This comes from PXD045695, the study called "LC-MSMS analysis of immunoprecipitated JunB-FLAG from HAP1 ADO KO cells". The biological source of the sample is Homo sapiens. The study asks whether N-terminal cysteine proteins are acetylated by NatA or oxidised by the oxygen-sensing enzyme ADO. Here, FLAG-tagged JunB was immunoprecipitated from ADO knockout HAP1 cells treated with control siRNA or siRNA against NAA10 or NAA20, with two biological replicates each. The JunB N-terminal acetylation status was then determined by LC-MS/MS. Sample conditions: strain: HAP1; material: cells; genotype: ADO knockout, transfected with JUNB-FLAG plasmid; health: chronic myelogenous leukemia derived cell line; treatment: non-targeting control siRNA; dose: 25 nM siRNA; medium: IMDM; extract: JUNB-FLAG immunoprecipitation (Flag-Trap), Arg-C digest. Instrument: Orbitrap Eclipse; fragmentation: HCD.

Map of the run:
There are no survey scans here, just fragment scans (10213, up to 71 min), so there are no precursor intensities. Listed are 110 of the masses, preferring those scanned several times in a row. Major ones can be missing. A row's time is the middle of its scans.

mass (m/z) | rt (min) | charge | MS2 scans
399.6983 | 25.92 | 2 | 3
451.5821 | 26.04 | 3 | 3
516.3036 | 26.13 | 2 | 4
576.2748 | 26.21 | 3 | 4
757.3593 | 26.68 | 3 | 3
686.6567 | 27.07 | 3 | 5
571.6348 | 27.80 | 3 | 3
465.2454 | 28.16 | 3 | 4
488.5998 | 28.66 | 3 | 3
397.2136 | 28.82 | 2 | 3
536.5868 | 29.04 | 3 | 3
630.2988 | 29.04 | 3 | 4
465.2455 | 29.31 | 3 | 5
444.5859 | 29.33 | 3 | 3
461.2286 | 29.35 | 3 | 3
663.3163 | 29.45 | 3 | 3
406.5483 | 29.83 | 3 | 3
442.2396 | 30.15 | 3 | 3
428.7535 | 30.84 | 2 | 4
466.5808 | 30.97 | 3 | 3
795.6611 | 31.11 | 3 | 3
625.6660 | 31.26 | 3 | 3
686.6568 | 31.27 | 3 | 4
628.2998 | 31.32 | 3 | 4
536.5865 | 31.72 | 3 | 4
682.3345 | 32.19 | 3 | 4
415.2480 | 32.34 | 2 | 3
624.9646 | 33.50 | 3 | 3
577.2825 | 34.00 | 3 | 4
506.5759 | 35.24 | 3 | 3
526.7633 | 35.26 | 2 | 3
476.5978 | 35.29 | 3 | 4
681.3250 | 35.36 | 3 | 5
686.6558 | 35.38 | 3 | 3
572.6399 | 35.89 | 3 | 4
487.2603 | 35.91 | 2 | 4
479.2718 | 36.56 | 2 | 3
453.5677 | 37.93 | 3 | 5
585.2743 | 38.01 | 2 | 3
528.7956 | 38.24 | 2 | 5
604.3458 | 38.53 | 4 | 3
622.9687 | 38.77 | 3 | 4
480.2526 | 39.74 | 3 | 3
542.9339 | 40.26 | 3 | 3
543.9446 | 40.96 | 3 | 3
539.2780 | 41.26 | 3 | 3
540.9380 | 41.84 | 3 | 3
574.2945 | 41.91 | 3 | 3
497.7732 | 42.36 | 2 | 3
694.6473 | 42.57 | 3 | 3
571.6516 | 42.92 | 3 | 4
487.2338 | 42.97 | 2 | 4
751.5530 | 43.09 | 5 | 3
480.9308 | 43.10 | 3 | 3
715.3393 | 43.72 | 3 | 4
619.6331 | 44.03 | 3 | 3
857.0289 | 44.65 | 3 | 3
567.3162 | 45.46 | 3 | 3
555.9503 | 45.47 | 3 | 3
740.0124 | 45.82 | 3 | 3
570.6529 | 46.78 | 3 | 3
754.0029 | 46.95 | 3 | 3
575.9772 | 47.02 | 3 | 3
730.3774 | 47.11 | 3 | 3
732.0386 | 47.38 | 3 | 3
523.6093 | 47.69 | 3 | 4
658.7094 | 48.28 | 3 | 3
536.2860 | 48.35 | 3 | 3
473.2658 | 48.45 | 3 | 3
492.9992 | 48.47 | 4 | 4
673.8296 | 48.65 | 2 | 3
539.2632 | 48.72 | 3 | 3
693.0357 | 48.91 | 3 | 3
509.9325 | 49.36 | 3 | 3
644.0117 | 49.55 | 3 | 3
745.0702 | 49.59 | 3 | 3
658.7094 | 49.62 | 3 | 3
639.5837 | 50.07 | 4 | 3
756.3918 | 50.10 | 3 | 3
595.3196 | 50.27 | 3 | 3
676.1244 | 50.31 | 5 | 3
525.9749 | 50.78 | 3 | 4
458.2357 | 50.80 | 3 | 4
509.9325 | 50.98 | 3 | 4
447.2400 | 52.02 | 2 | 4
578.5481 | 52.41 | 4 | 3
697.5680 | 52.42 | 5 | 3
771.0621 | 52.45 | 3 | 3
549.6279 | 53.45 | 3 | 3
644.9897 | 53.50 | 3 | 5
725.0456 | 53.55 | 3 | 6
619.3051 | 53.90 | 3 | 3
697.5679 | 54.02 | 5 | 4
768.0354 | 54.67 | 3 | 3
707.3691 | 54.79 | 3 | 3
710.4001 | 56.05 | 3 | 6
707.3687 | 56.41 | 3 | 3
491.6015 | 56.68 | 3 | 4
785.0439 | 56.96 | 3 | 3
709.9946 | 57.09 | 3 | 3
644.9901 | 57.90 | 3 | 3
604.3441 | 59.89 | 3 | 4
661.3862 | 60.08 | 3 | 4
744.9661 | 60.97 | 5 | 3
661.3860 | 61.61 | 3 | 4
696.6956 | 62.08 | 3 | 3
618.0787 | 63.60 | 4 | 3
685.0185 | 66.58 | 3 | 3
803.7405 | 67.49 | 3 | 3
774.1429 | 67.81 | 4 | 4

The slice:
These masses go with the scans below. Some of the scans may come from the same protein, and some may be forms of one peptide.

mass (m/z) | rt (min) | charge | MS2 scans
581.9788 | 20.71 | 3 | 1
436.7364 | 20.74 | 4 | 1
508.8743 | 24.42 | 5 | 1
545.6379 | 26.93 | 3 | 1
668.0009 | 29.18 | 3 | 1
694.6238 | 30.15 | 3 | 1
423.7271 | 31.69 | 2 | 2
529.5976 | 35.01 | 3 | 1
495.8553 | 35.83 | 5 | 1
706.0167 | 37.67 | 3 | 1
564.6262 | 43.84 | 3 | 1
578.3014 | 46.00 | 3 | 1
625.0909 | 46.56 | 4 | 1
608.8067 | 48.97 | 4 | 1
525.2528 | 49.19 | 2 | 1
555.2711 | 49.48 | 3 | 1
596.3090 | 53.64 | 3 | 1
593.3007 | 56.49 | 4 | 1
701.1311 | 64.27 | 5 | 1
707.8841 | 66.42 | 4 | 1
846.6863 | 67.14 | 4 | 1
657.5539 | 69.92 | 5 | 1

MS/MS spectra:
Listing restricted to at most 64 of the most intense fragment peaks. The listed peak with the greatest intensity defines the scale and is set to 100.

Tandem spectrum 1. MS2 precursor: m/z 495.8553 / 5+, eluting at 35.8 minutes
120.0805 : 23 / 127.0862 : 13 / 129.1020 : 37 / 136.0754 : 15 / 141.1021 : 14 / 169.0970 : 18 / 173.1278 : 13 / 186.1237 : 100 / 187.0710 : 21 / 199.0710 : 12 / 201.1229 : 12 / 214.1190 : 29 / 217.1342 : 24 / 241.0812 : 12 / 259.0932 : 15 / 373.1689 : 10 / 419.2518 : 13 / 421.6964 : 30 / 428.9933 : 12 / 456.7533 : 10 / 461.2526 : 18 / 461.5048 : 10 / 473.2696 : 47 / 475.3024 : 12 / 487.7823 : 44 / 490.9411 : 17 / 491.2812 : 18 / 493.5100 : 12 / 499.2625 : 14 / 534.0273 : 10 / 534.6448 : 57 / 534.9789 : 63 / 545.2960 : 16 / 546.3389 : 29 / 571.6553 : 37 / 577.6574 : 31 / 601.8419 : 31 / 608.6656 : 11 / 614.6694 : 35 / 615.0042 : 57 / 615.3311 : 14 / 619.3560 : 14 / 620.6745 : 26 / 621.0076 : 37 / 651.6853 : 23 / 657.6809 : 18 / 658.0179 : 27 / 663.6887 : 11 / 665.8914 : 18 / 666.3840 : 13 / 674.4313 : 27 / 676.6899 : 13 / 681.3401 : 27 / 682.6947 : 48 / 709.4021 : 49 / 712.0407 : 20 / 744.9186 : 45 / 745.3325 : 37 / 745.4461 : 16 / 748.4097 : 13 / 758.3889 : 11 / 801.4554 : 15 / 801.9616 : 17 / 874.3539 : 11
Candidate: NVESGEEELASKLDHYKAKATR (0.99)
Protein: Serine/threonine-protein phosphatase PGAM5, mitochondrial (PGAM5, Q96HS1)
Identified fragments: {"475.3024": "y(4)", "546.3389": "y(5)", "674.4313": "y(6)", "419.2518": "y(7) 2+", "487.7823": "y(8) 2+", "545.2960": "y(9) 2+", "601.8419": "y(10) 2+", "665.8914": "y(11) 2+", "709.4021": "y(12) 2+", "473.2696": "y(12) 3+", "744.9186": "y(13) 2+", "801.4554": "y(14) 2+", "534.6448": "y(14) 3+", "577.6574": "y(15) 3+", "620.6745": "y(16) 3+", "663.6887": "y(17) 3+", "682.6947": "y(18) 3+", "214.1190": "b(2)", "874.3539": "b(8)", "186.1237": "a(2)", "187.0710": "internal GE", "241.0812": "internal EE-H2O", "259.0932": "internal EE", "136.0754": "Imm-Y", "534.9789": "y(14) 3+ isotope", "621.0076": "y(16) 3+ isotope", "801.9616": "y(14) 2+ isotope"}

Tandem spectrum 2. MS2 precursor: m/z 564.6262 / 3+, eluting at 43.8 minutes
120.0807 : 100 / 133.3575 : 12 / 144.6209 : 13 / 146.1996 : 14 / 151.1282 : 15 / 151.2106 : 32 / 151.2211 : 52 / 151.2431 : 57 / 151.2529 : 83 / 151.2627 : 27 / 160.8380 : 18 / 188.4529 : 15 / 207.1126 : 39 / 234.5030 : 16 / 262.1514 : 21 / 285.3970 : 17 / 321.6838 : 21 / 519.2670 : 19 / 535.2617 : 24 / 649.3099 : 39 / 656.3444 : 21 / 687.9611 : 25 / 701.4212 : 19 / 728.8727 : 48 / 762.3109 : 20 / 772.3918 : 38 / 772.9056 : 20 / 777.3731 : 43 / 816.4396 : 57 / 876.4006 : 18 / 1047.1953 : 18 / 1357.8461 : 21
Candidate: QRLGFVDVQNC(cam)ISR (0.90)
Protein: Inositol 1,4,5-trisphosphate-gated calcium channel ITPR3 (ITPR3, Q14573)
Identified fragments: {"262.1514": "y(2)", "535.2617": "y(4)", "649.3099": "y(5)", "777.3731": "y(6)", "701.4212": "b(6)", "816.4396": "b(7)", "120.0807": "Imm-F"}

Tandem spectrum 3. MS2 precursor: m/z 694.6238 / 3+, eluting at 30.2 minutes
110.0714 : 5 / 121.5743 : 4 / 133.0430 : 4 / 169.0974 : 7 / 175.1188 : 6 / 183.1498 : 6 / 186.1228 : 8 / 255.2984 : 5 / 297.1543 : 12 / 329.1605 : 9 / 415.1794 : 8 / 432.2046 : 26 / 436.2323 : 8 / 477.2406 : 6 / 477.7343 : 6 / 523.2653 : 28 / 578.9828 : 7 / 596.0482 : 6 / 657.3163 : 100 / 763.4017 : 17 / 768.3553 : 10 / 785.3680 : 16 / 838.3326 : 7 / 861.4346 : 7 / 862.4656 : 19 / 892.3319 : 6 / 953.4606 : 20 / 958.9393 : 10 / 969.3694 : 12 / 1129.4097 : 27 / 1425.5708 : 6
Candidate: AWGHPC(cam)EMC(cam)PAQPQPC(cam)R (0.90)
Protein: Fibrillin-2 (FBN2, P35556)
Identified fragments: {"175.1188": "y(1)", "432.2046": "y(3)", "657.3163": "y(5)", "329.1605": "y(5) 2+", "785.3680": "y(6)", "953.4606": "y(8)", "477.2406": "y(8) 2+", "838.3326": "b(7)", "969.3694": "b(8)", "1129.4097": "b(9)", "1425.5708": "b(12)", "415.1794": "y(3)-NH3", "768.3553": "y(6)-NH3", "169.0974": "internal PA", "297.1543": "internal PAQ", "110.0714": "Imm-H", "133.0430": "Imm-C(cam)"}

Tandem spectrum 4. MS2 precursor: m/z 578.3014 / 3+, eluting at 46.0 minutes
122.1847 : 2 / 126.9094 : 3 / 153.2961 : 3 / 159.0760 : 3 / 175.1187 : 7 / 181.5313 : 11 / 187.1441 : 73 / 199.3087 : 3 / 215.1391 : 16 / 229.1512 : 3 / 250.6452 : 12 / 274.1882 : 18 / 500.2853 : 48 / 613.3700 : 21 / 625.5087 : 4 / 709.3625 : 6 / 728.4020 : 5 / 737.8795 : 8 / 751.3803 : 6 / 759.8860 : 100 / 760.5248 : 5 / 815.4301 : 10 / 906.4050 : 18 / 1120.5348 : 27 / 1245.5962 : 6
Candidate: TITVRDTMSDLPEVR (0.99)
Protein: DNA (cytosine-5)-methyltransferase 1 (DNMT1, P26358)
Identified fragments: {"175.1187": "y(1)", "274.1882": "y(2)", "500.2853": "y(4)", "250.6452": "y(4) 2+", "613.3700": "y(5)", "728.4020": "y(6)", "815.4301": "y(7)", "709.3625": "y(12) 2+", "759.8860": "y(13) 2+", "215.1391": "b(2)", "1120.5348": "b(10)", "187.1441": "a(2)"}

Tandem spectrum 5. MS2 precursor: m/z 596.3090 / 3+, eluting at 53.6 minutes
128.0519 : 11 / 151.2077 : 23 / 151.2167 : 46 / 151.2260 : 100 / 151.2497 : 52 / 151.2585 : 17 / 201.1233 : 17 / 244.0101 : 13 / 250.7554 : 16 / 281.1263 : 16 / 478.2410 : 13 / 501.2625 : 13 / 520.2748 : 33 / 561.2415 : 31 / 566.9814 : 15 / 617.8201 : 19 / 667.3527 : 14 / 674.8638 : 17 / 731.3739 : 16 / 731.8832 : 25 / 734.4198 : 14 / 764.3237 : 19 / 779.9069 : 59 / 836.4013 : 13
Candidate: DLPNIEVRLSDGTMAR (0.90)
Protein: DNA (cytosine-5)-methyltransferase 1 (DNMT1, P26358)
Identified fragments: {"478.2410": "y(4)", "617.8201": "y(11) 2+", "731.3739": "y(13) 2+", "779.9069": "y(14) 2+", "520.2748": "y(14) 3+", "201.1233": "a(2)"}

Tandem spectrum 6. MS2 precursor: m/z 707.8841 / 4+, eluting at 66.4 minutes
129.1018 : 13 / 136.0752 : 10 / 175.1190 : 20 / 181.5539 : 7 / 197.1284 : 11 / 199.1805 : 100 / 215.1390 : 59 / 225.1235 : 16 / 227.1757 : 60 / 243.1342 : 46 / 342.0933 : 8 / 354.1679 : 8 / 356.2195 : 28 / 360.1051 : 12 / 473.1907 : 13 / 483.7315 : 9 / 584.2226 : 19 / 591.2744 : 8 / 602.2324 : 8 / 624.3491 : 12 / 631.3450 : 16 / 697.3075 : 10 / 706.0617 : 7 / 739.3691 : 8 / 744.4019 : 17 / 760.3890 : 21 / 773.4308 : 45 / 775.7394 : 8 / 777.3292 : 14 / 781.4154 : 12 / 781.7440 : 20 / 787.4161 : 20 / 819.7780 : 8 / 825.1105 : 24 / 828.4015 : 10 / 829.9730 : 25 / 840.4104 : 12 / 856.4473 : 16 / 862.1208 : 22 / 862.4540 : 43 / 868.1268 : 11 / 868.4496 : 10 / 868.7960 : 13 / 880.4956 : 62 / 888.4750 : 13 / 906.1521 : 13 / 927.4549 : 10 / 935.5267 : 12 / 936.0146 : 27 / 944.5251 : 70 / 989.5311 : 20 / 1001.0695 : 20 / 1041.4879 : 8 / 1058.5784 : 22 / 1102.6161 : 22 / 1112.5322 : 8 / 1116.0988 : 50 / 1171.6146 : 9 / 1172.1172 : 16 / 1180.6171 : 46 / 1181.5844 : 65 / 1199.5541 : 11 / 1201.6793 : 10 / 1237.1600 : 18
Candidate: ILELEDDIQTISEKVLTKEVELDR (0.99)
Protein: Calcium-binding and coiled-coil domain-containing protein 1 (CALCOCO1, Q9P1Z2)
Identified fragments: {"175.1190": "y(1)", "631.3450": "y(5)", "760.3890": "y(6)", "888.4750": "y(7)", "989.5311": "y(8)", "1102.6161": "y(9)", "1201.6793": "y(10)", "773.4308": "y(13) 2+", "829.9730": "y(14) 2+", "880.4956": "y(15) 2+", "944.5251": "y(16) 2+", "1001.0695": "y(17) 2+", "1058.5784": "y(18) 2+", "706.0617": "y(18) 3+", "1116.0988": "y(19) 2+", "744.4019": "y(19) 3+", "1180.6171": "y(20) 2+", "787.4161": "y(20) 3+", "1237.1600": "y(21) 2+", "825.1105": "y(21) 3+", "868.1268": "y(22) 3+", "227.1757": "b(2)", "356.2195": "b(3)", "828.4015": "b(7)", "935.5267": "y(16)-H2O 2+", "936.0146": "y(16)-NH3 2+", "1171.6146": "y(20)-H2O 2+", "1172.1172": "y(20)-NH3 2+", "199.1805": "a(2)", "197.1284": "internal TI-H2O", "215.1390": "internal TI", "225.1235": "internal LE-H2O", "243.1342": "internal LE", "342.0933": "internal EDD-H2O", "360.1051": "internal EDD", "473.1907": "internal LEDD"}

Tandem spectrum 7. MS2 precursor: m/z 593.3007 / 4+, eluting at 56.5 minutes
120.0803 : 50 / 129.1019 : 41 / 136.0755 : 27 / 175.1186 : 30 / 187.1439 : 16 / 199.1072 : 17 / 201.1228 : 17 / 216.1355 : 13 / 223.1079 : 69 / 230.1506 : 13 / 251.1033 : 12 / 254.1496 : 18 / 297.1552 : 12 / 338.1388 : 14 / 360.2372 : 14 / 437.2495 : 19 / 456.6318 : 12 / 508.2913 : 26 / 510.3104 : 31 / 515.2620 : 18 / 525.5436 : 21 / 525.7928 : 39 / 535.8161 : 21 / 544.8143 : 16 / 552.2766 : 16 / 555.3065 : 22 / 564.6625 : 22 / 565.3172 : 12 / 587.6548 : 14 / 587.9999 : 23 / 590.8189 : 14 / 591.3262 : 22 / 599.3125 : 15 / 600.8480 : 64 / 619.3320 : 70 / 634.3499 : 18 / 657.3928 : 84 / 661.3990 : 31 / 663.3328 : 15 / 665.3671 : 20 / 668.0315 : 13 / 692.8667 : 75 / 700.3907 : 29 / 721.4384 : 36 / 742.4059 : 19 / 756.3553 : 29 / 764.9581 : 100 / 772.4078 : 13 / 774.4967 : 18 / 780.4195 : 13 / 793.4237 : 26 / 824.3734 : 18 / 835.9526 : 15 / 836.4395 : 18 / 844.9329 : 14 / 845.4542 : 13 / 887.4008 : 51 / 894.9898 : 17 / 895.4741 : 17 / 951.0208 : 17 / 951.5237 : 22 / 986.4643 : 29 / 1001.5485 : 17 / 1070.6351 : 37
Candidate: KTYTFDMVFGASTKQIDVYR (0.99)
Protein: Kinesin-like protein KIF11 (KIF11, P52732)
Identified fragments: {"175.1186": "y(1)", "437.2495": "y(3)", "552.2766": "y(4)", "665.3671": "y(5)", "793.4237": "y(6)", "555.3065": "y(9) 2+", "590.8189": "y(10) 2+", "619.3320": "y(11) 2+", "692.8667": "y(12) 2+", "742.4059": "y(13) 2+", "230.1506": "b(2)", "756.3553": "b(6)", "887.4008": "b(7)", "986.4643": "b(8)", "120.0803": "Imm-F", "136.0755": "Imm-Y"}

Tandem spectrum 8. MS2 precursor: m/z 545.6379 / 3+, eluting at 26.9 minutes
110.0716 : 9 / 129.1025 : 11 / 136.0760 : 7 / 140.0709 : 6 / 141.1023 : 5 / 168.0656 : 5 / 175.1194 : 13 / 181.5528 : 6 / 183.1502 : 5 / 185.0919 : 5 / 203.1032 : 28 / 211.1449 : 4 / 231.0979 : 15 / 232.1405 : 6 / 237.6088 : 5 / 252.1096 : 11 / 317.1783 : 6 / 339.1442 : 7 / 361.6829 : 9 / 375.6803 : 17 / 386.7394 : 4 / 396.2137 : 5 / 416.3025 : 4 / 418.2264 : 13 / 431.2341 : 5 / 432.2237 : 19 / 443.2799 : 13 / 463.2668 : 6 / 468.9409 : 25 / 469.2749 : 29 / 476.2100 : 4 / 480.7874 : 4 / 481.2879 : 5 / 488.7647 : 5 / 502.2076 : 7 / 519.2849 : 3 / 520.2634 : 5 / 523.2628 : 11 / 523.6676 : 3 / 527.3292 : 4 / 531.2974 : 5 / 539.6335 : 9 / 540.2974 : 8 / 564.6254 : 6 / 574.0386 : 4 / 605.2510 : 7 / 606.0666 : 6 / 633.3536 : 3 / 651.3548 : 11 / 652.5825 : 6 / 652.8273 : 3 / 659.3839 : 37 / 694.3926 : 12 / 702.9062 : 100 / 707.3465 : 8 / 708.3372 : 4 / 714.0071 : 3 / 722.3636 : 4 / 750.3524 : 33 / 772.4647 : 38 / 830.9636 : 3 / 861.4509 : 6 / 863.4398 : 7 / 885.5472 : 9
Candidate: TEPREHLLDQLKR (0.99)
Protein: Kinesin-like protein KIF11 (KIF11, P52732)
Identified fragments: {"175.1194": "y(1)", "416.3025": "y(3)", "659.3839": "y(5)", "772.4647": "y(6)", "386.7394": "y(6) 2+", "885.5472": "y(7)", "443.2799": "y(7) 2+", "702.9062": "y(11) 2+", "468.9409": "y(11) 3+", "231.0979": "b(2)", "750.3524": "b(6)", "375.6803": "b(6) 2+", "863.4398": "b(7)", "432.2237": "b(7) 2+", "488.7647": "b(8) 2+", "527.3292": "y(4)-NH3", "694.3926": "y(11)-NH3 2+", "203.1032": "a(2)", "722.3636": "a(6)", "539.6335": "precursor-H2O 3+", "520.2634": "internal PREH", "110.0716": "Imm-H", "469.2749": "y(11) 3+ isotope"}

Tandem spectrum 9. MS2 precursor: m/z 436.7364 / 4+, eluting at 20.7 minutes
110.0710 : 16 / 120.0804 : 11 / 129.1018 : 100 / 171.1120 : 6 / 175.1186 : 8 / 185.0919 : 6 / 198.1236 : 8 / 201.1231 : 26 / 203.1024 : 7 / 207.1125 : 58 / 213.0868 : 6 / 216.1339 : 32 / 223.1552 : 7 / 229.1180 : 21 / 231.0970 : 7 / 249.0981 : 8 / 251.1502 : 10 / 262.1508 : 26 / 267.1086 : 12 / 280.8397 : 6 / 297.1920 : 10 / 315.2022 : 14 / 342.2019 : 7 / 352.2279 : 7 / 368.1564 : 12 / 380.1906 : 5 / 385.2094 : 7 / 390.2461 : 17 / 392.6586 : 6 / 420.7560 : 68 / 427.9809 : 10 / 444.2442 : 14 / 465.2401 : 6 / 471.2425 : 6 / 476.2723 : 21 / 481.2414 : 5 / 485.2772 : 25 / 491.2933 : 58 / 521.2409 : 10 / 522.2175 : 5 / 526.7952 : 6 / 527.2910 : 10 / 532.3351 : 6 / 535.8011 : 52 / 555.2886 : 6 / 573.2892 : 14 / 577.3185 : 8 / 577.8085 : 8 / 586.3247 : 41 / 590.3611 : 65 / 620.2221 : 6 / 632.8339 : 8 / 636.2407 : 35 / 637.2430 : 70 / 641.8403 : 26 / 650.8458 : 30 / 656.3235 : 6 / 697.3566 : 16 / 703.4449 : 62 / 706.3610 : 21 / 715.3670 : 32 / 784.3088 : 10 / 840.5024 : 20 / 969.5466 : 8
Candidate: SKVEETTEHLVTKSR (0.98)
Protein: Kinesin-like protein KIF11 (KIF11, P52732)
Identified fragments: {"175.1186": "y(1)", "262.1508": "y(2)", "390.2461": "y(3)", "491.2933": "y(4)", "590.3611": "y(5)", "703.4449": "y(6)", "352.2279": "y(6) 2+", "840.5024": "y(7)", "420.7560": "y(7) 2+", "280.8397": "y(7) 3+", "969.5466": "y(8)", "485.2772": "y(8) 2+", "535.8011": "y(9) 2+", "586.3247": "y(10) 2+", "650.8458": "y(11) 2+", "715.3670": "y(12) 2+", "216.1339": "b(2)", "315.2022": "b(3)", "444.2442": "b(4)", "573.2892": "b(5)", "521.2409": "b(9) 2+", "476.2723": "y(8)-H2O 2+", "526.7952": "y(9)-H2O 2+", "527.2910": "y(9)-NH3 2+", "577.3185": "y(10)-H2O 2+", "577.8085": "y(10)-NH3 2+", "641.8403": "y(11)-H2O 2+", "706.3610": "y(12)-H2O 2+", "198.1236": "b(2)-H2O", "297.1920": "b(3)-H2O", "656.3235": "b(6)-H2O", "185.0919": "internal TT-H2O", "201.1231": "internal VT", "203.1024": "internal TT", "213.0868": "internal ET-H2O", "223.1552": "internal HL-CO", "229.1180": "internal VE", "231.0970": "internal ET", "249.0981": "internal EH-H2O", "251.1502": "internal HL", "267.1086": "internal EH", "368.1564": "internal TEH", "380.1906": "internal EHL", "481.2414": "internal TEHL", "110.0710": "Imm-H"}

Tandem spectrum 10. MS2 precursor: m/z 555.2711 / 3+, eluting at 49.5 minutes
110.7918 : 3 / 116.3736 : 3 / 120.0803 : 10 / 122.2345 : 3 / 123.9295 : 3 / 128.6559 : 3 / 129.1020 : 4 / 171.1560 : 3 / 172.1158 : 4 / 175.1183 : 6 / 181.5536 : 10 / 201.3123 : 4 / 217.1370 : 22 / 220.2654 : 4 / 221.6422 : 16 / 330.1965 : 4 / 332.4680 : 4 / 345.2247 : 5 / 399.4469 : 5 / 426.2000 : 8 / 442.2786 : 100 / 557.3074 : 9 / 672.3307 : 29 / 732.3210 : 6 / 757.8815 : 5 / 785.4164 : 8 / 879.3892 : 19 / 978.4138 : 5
Candidate: MLEKDDFLDDPGLR (0.99)
Protein: DNA-directed RNA polymerase III subunit RPC4 (POLR3D, P05423)
Identified fragments: {"175.1183": "y(1)", "345.2247": "y(3)", "442.2786": "y(4)", "221.6422": "y(4) 2+", "557.3074": "y(5)", "672.3307": "y(6)", "785.4164": "y(7)", "732.3210": "b(6)", "879.3892": "b(7)", "757.8815": "y(13)-H2O 2+", "217.1370": "a(2)", "120.0803": "Imm-F"}

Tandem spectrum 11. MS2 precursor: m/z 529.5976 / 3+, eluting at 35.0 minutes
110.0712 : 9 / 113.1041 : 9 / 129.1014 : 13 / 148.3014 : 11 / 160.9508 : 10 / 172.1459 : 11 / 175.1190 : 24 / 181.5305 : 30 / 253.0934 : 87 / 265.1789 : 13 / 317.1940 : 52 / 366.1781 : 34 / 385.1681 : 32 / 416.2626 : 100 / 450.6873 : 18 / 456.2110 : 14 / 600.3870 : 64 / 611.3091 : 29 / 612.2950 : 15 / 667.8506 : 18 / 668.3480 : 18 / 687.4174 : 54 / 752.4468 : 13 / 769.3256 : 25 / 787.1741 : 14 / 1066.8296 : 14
Candidate: DHIC(cam)KDMSALVAAR (0.99)
Protein: DNA (cytosine-5)-methyltransferase 1 (DNMT1, P26358)
Identified fragments: {"175.1190": "y(1)", "317.1940": "y(3)", "416.2626": "y(4)", "265.1789": "y(5) 2+", "600.3870": "y(6)", "687.4174": "y(7)", "611.3091": "y(11) 2+", "667.8506": "y(12) 2+", "253.0934": "b(2)", "366.1781": "b(3)", "769.3256": "b(6)", "385.1681": "b(6) 2+", "450.6873": "b(7) 2+", "110.0712": "Imm-H", "668.3480": "y(12) 2+ isotope"}

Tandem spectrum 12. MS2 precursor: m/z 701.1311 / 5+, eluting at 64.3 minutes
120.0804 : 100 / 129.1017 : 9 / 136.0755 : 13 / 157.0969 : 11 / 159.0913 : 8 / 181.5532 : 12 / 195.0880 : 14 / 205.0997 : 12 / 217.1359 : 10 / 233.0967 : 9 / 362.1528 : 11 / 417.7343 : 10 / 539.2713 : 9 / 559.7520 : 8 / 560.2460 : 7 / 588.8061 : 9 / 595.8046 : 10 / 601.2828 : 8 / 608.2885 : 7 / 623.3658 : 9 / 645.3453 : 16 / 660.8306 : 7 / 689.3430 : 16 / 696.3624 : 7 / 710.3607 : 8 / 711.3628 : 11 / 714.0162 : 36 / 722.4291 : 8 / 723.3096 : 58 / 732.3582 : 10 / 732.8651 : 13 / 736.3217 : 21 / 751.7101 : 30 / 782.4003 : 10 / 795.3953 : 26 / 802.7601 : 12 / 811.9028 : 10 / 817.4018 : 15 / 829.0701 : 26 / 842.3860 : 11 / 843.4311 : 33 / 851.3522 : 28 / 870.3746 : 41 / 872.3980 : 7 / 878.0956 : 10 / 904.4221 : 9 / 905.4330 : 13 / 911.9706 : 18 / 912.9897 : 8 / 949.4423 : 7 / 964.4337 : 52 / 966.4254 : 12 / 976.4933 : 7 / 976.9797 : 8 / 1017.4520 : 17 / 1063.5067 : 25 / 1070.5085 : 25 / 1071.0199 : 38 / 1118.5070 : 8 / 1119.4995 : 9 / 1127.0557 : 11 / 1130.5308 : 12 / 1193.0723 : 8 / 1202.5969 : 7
Candidate: GHLGDQDFFTMIGMEHPKLFHVLDC(cam)TWNR (0.99)
Protein: Xyloside xylosyltransferase 1 (XXYLT1, Q8NBI6)
Identified fragments: {"736.3217": "y(5)", "851.3522": "y(6)", "964.4337": "y(7)", "1063.5067": "y(8)", "843.4311": "y(13) 2+", "911.9706": "y(14) 2+", "976.4933": "y(15) 2+", "1070.5085": "y(17) 2+", "714.0162": "y(17) 3+", "1127.0557": "y(18) 2+", "751.7101": "y(18) 3+", "795.3953": "y(19) 3+", "829.0701": "y(20) 3+", "878.0956": "y(21) 3+", "195.0880": "b(2)", "608.2885": "b(6)", "723.3096": "b(7)", "362.1528": "b(7) 2+", "870.3746": "b(8)", "1017.4520": "b(9)", "1118.5070": "b(10)", "559.7520": "b(10) 2+", "842.3860": "a(8)", "205.0997": "internal TM-CO", "233.0967": "internal TM", "623.3658": "internal PKLFH", "120.0804": "Imm-F", "159.0913": "Imm-W"}

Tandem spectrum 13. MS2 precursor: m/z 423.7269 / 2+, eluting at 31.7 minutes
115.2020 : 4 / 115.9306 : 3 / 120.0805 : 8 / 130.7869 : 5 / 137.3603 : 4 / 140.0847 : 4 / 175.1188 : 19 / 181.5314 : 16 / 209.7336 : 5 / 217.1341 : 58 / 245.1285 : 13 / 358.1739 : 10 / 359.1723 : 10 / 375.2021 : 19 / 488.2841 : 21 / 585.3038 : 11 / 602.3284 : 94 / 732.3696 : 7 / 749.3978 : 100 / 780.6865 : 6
Candidate: PFNLAER (0.99)
Protein: Kinesin-like protein KIF11 (KIF11, P52732)
Identified fragments: {"175.1188": "y(1)", "375.2021": "y(3)", "488.2841": "y(4)", "602.3284": "y(5)", "749.3978": "y(6)", "245.1285": "b(2)", "359.1723": "b(3)", "358.1739": "y(3)-NH3", "585.3038": "y(5)-NH3", "732.3696": "y(6)-NH3", "217.1341": "a(2)", "120.0805": "Imm-F"}

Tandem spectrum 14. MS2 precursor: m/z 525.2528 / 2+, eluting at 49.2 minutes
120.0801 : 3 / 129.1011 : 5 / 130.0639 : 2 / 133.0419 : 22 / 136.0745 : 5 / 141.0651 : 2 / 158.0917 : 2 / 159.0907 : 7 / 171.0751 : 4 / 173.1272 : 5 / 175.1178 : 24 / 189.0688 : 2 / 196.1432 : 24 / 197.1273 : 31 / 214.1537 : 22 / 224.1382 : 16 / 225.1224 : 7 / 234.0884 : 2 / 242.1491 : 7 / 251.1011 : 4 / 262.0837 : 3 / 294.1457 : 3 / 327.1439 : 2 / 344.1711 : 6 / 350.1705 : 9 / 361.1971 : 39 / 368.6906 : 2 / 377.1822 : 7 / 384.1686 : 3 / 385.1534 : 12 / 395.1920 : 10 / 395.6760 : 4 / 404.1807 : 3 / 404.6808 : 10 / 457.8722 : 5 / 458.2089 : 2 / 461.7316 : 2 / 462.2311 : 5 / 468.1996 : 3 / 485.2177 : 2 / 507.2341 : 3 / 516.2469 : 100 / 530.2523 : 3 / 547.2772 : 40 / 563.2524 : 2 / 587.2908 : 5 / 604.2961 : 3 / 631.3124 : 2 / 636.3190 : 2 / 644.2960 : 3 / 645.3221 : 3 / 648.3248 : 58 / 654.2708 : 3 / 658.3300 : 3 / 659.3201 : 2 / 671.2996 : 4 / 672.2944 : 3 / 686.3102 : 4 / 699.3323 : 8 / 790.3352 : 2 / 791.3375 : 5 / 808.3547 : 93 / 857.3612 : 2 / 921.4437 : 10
Candidate: QLC(cam)TWWR (0.99)
Protein: Xyloside xylosyltransferase 1 (XXYLT1, Q8NBI6)
Identified fragments: {"175.1178": "y(1)", "361.1971": "y(2)", "547.2772": "y(3)", "648.3248": "y(4)", "808.3547": "y(5)", "404.6808": "y(5) 2+", "921.4437": "y(6)", "242.1491": "b(2)", "158.0917": "y(1)-NH3", "344.1711": "y(2)-NH3", "530.2523": "y(3)-NH3", "395.6760": "y(5)-H2O 2+", "224.1382": "b(2)-H2O", "225.1224": "b(2)-NH3", "384.1686": "b(3)-H2O", "385.1534": "b(3)-NH3", "485.2177": "b(4)-H2O", "671.2996": "b(5)-H2O", "214.1537": "a(2)", "516.2469": "precursor-H2O 2+", "234.0884": "internal C(cam)T-CO", "262.0837": "internal C(cam)T", "133.0419": "Imm-C(cam)", "159.0907": "Imm-W"}

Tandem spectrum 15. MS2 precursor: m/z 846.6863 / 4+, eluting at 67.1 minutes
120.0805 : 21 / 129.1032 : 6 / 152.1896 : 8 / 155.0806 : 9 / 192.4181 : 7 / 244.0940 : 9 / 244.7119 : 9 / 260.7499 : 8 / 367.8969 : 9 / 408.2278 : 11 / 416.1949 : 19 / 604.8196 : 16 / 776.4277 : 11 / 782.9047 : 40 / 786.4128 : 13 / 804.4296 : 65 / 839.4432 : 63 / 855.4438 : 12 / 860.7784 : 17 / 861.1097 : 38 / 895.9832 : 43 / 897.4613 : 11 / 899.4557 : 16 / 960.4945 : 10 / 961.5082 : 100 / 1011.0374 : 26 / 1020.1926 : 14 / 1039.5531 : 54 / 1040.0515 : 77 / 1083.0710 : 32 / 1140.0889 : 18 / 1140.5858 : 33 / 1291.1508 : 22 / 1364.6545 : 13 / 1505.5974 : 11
Candidate: VGGPPPEGLPGFNSGVMLLNLEAMRQSPLYSR (0.90)
Protein: Xyloside xylosyltransferase 1 (XXYLT1, Q8NBI6)
Identified fragments: {"604.8196": "y(10) 2+", "782.9047": "y(13) 2+", "839.4432": "y(14) 2+", "895.9832": "y(15) 2+", "961.5082": "y(16) 2+", "1011.0374": "y(17) 2+", "1039.5531": "y(18) 2+", "1083.0710": "y(19) 2+", "1140.0889": "y(20) 2+", "860.7784": "y(23) 3+", "960.4945": "y(26) 3+", "408.2278": "b(5)", "804.4296": "b(9)", "786.4128": "b(9)-H2O", "129.1032": "a(2)", "155.0806": "internal GP", "416.1949": "internal PGFN", "120.0805": "Imm-F", "861.1097": "y(23) 3+ isotope", "1040.0515": "y(18) 2+ isotope", "1140.5858": "y(20) 2+ isotope"}

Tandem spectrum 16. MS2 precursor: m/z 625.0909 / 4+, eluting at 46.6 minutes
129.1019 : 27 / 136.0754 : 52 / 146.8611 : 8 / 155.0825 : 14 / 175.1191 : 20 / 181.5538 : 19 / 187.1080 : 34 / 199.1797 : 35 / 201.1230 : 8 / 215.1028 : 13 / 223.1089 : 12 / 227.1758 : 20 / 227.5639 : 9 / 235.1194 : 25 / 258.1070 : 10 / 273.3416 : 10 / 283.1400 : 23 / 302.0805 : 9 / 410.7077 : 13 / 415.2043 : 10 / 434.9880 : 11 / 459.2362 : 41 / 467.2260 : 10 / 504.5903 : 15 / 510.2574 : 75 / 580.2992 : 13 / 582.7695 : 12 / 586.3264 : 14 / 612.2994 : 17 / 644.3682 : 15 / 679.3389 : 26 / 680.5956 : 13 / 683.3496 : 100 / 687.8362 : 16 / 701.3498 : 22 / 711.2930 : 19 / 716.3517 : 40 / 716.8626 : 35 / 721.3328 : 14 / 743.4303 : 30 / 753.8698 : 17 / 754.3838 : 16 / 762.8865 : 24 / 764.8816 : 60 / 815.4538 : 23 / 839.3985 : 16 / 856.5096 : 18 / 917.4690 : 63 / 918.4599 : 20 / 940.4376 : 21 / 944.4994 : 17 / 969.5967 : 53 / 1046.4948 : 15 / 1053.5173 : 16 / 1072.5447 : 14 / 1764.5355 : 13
Candidate: ILVKSLSLDPGQSLEPHPEGPQR (0.90)
Protein: FYVE, RhoGEF and PH domain-containing protein 1 (FGD1, P98174)
Identified fragments: {"175.1191": "y(1)", "683.3496": "y(6)", "410.7077": "y(7) 2+", "917.4690": "y(8)", "459.2362": "y(8) 2+", "1046.4948": "y(9)", "580.2992": "y(10) 2+", "687.8362": "y(12) 2+", "716.3517": "y(13) 2+", "764.8816": "y(14) 2+", "510.2574": "y(14) 3+", "227.1758": "b(2)", "969.5967": "b(9)", "679.3389": "y(12)-NH3 2+", "199.1797": "a(2)", "155.0825": "internal PG", "201.1230": "internal SL", "235.1194": "internal PH", "283.1400": "internal PGQ", "612.2994": "internal PGQSLE"}

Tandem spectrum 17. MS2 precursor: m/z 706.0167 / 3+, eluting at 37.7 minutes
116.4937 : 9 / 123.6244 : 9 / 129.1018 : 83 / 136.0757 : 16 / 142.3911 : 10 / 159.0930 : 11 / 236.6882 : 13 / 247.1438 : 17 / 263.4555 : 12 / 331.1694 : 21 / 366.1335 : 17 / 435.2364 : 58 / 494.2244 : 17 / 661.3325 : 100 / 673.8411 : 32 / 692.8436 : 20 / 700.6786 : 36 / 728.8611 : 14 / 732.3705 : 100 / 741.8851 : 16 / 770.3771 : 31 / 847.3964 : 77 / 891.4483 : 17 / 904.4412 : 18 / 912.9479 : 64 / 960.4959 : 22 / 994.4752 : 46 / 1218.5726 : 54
Candidate: KYSDYIKGSNLDAPEPYR (0.99)
Protein: DNA (cytosine-5)-methyltransferase 1 (DNMT1, P26358)
Identified fragments: {"435.2364": "y(3)", "661.3325": "y(5)", "331.1694": "y(5) 2+", "732.3705": "y(6)", "847.3964": "y(7)", "1218.5726": "y(11)", "673.8411": "y(12) 2+", "912.9479": "y(16) 2+", "994.4752": "y(17) 2+", "494.2244": "b(4)", "770.3771": "b(6)", "692.8436": "b(12) 2+", "366.1335": "internal YSD", "136.0757": "Imm-Y"}

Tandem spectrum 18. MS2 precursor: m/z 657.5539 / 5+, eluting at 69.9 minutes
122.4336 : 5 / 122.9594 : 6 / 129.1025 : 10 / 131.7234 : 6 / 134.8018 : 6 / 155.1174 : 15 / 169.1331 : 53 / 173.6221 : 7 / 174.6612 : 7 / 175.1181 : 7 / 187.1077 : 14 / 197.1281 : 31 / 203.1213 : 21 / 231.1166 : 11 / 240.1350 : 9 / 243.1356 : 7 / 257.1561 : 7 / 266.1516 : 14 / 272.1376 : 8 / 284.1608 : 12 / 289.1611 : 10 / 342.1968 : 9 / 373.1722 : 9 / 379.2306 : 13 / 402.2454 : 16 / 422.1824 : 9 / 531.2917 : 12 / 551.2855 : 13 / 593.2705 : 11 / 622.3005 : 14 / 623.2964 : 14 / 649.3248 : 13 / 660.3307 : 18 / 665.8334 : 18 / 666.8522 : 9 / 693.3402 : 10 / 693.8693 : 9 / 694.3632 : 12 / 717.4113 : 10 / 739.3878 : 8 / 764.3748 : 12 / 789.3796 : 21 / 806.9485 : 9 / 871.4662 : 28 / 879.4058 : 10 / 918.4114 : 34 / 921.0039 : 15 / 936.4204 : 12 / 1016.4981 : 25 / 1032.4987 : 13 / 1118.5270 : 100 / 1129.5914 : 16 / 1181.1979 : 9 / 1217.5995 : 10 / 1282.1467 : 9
Candidate: VMSGKLTVQEEQIVELIEKIGAVEEELNR (0.99)
Protein: Kinesin-like protein KIF11 (KIF11, P52732)
Identified fragments: {"175.1181": "y(1)", "289.1611": "y(2)", "402.2454": "y(3)", "531.2917": "y(4)", "266.1516": "y(4) 2+", "660.3307": "y(5)", "789.3796": "y(6)", "1016.4981": "y(9)", "1129.5914": "y(10)", "693.8693": "y(12) 2+", "806.9485": "y(14) 2+", "871.4662": "y(15) 2+", "921.0039": "y(16) 2+", "231.1166": "b(2)", "665.8334": "b(12) 2+", "272.1376": "y(2)-NH3", "203.1213": "a(2)"}

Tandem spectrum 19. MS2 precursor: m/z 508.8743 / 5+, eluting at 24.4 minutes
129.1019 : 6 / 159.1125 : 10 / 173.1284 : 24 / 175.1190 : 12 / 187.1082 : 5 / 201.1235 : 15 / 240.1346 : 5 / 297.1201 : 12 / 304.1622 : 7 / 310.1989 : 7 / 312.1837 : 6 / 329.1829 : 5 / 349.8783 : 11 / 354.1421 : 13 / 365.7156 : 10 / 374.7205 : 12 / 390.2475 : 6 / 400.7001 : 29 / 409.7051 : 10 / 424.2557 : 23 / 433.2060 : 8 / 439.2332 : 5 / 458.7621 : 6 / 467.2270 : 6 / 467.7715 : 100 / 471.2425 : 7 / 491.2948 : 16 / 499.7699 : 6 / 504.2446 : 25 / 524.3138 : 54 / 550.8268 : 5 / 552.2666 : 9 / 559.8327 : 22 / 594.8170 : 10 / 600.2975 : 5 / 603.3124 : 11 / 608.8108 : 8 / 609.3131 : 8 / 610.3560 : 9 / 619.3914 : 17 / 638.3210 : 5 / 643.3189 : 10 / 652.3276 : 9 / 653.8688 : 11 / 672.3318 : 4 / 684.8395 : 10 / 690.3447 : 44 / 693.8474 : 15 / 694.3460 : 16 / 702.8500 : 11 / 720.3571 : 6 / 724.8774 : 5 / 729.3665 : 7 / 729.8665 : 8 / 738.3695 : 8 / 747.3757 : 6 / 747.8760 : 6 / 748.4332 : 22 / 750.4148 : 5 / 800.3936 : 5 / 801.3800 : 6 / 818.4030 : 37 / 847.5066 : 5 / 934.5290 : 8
Candidate: EGQGLGKHEQGLSTALSVEKTSKR (0.90)
Protein: Splicing factor 45 (RBM17, Q96I25)
Identified fragments: {"175.1190": "y(1)", "390.2475": "y(3)", "491.2948": "y(4)", "619.3914": "y(5)", "310.1989": "y(5) 2+", "748.4332": "y(6)", "374.7205": "y(6) 2+", "847.5066": "y(7)", "424.2557": "y(7) 2+", "934.5290": "y(8)", "467.7715": "y(8) 2+", "312.1837": "y(8) 3+", "524.3138": "y(9) 2+", "349.8783": "y(9) 3+", "559.8327": "y(10) 2+", "610.3560": "y(11) 2+", "653.8688": "y(12) 2+", "747.3757": "b(15) 2+", "365.7156": "y(6)-H2O 2+", "458.7621": "y(8)-H2O 2+", "550.8268": "y(10)-H2O 2+", "297.1201": "b(3)-H2O", "354.1421": "b(4)-H2O", "467.2270": "b(5)-H2O", "552.2666": "b(11)-H2O 2+", "608.8108": "b(12)-H2O 2+", "652.3276": "b(13)-H2O 2+", "702.8500": "b(14)-H2O 2+", "738.3695": "b(15)-H2O 2+", "159.1125": "internal SV-CO", "187.1082": "internal SV", "609.3131": "b(12)-H2O 2+ isotope", "747.8760": "b(15) 2+ isotope"}
Apparently also in the isolation window: SLQSVAEER [z=2] - b(2) 201.1235, y(2) 304.1622, b(3) 329.1829, y(3) 433.2060, y(4) 504.2446, y(5) 603.3124, y(6) 690.3447, y(7) 818.4030

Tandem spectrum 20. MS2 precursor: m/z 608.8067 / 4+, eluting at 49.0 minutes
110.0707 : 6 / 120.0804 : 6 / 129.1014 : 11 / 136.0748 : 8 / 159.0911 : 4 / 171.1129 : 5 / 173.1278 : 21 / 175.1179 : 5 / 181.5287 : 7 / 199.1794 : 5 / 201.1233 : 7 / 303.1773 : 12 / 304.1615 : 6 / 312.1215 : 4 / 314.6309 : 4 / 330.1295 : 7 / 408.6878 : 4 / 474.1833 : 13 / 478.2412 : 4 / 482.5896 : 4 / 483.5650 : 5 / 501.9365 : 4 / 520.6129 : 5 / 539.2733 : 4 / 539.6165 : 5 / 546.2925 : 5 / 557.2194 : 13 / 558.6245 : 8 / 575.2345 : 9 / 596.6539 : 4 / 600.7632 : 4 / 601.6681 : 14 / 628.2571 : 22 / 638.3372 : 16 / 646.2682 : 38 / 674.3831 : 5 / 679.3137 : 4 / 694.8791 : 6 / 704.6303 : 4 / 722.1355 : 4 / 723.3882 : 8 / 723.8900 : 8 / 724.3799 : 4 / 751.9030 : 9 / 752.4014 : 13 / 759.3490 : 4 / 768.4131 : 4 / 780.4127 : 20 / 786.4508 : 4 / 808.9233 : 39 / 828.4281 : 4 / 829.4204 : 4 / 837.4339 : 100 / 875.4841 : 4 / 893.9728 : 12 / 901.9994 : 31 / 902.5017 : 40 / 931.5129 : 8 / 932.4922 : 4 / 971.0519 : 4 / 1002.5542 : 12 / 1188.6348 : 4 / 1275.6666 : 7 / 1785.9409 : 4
Candidate: PSSSDTALGGGGGLSWAEKKLEER (0.99)
Protein: Cyclin-dependent kinase 13 (CDK13, Q14004)
Identified fragments: {"175.1179": "y(1)", "304.1615": "y(2)", "546.2925": "y(4)", "674.3831": "y(5)", "931.5129": "y(7)", "1002.5542": "y(8)", "1188.6348": "y(9)", "1275.6666": "y(10)", "638.3372": "y(10) 2+", "694.8791": "y(11) 2+", "723.3882": "y(12) 2+", "482.5896": "y(12) 3+", "751.9030": "y(13) 2+", "780.4127": "y(14) 2+", "520.6129": "y(14) 3+", "808.9233": "y(15) 2+", "539.6165": "y(15) 3+", "837.4339": "y(16) 2+", "558.6245": "y(16) 3+", "893.9728": "y(17) 2+", "474.1833": "b(5)", "575.2345": "b(6)", "646.2682": "b(7)", "759.3490": "b(8)", "828.4281": "y(16)-H2O 2+", "557.2194": "b(6)-H2O", "628.2571": "b(7)-H2O", "171.1129": "internal LG", "173.1278": "internal LS-CO", "201.1233": "internal LS", "159.0911": "Imm-W", "723.8900": "y(12) 2+ isotope", "752.4014": "y(13) 2+ isotope"}

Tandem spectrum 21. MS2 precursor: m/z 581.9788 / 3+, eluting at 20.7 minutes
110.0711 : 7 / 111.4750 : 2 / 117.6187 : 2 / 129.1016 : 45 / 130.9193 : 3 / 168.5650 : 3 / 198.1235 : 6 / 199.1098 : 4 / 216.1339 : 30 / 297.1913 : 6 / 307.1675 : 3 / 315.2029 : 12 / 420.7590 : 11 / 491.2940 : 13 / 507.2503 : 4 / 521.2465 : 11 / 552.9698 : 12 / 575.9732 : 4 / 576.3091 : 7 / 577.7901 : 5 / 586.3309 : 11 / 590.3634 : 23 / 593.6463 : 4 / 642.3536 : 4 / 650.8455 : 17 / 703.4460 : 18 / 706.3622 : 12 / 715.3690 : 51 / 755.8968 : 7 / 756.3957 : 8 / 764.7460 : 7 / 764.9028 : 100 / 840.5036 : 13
Same neutral mass as scan 9, at another charge and at about the same time. The peaks in common include scan 9's y(4), y(5), y(6), y(7), y(7) 2+, y(10) 2+, y(11) 2+ and y(12) 2+.
Candidate: SKVEETTEHLVTKSR (0.99)
Protein: Kinesin-like protein KIF11 (KIF11, P52732)
Identified fragments: {"491.2940": "y(4)", "590.3634": "y(5)", "703.4460": "y(6)", "840.5036": "y(7)", "420.7590": "y(7) 2+", "586.3309": "y(10) 2+", "650.8455": "y(11) 2+", "715.3690": "y(12) 2+", "764.9028": "y(13) 2+", "552.9698": "y(14) 3+", "216.1339": "b(2)", "315.2029": "b(3)", "521.2465": "b(9) 2+", "577.7901": "b(10) 2+", "706.3622": "y(12)-H2O 2+", "755.8968": "y(13)-H2O 2+", "756.3957": "y(13)-NH3 2+", "198.1235": "b(2)-H2O", "199.1098": "b(2)-NH3", "297.1913": "b(3)-H2O", "575.9732": "precursor-H2O 3+", "576.3091": "precursor-NH3 3+", "110.0711": "Imm-H"}

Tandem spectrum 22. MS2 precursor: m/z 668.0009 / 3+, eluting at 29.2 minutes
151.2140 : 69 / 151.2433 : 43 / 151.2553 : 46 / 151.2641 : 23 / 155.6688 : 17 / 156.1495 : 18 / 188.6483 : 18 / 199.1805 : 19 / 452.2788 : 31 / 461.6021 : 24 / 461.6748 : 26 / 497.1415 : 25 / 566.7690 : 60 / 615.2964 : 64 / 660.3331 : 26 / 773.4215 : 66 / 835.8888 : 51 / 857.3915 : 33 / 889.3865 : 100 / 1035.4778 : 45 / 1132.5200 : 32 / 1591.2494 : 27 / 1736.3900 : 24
Candidate: SQSSKAAIPPPVYEEQDR (0.60)
Protein: Splicing factor 45 (RBM17, Q96I25), if the peptide is right
Identified fragments: {"1035.4778": "y(8)", "566.7690": "y(9) 2+", "615.2964": "y(10) 2+", "660.3331": "b(7)", "773.4215": "b(8)"}

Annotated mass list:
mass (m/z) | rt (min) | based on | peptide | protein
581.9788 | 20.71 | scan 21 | SKVEETTEHLVTKSR | KIF11
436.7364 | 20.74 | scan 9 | SKVEETTEHLVTKSR | KIF11
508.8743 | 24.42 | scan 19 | EGQGLGKHEQGLSTALSVEKTSKR | RBM17
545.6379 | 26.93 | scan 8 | TEPREHLLDQLKR | KIF11
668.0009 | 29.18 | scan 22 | SQSSKAAIPPPVYEEQDR (uncertain) | RBM17, if the peptide is right
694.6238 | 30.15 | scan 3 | AWGHPC(cam)EMC(cam)PAQPQPC(cam)R | FBN2
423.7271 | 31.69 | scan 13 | PFNLAER | KIF11
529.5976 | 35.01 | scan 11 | DHIC(cam)KDMSALVAAR | DNMT1
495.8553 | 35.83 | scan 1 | NVESGEEELASKLDHYKAKATR | PGAM5
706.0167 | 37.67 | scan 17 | KYSDYIKGSNLDAPEPYR | DNMT1
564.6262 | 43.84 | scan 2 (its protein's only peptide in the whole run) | QRLGFVDVQNC(cam)ISR | ITPR3 (rests on one peptide)
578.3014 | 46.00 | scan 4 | TITVRDTMSDLPEVR | DNMT1
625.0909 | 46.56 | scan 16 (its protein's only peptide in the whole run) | ILVKSLSLDPGQSLEPHPEGPQR | FGD1 (rests on one peptide)
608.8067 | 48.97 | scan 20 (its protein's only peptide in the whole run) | PSSSDTALGGGGGLSWAEKKLEER | CDK13 (rests on one peptide)
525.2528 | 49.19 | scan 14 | QLC(cam)TWWR | XXYLT1
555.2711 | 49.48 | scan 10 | MLEKDDFLDDPGLR | POLR3D
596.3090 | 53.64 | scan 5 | DLPNIEVRLSDGTMAR | DNMT1
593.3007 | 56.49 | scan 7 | KTYTFDMVFGASTKQIDVYR | KIF11
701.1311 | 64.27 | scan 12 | GHLGDQDFFTMIGMEHPKLFHVLDC(cam)TWNR | XXYLT1
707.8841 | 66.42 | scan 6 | ILELEDDIQTISEKVLTKEVELDR | CALCOCO1
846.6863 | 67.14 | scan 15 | VGGPPPEGLPGFNSGVMLLNLEAMRQSPLYSR | XXYLT1
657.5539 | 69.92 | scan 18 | VMSGKLTVQEEQIVELIEKIGAVEEELNR | KIF11

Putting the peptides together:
- Scans 4, 5, 11 and 17: 4 peptides of DNA (cytosine-5)-methyltransferase 1 (DNMT1, P26358). These scans cover residues 975-992, 1364-1378, 1411-1424 and 1438-1453 of its 1616 residues.
- Scans 7, 8, 9, 13, 18 and 21: 5 peptides of Kinesin-like protein KIF11 (KIF11, P52732). These scans cover residues 27-33, 64-83, 407-435, 941-953 and 1033-1047 of its 1056 residues.
- Scans 12, 14 and 15: 3 peptides of Xyloside xylosyltransferase 1 (XXYLT1, Q8NBI6). These scans cover residues 277-308 and 326-361 of its 393 residues.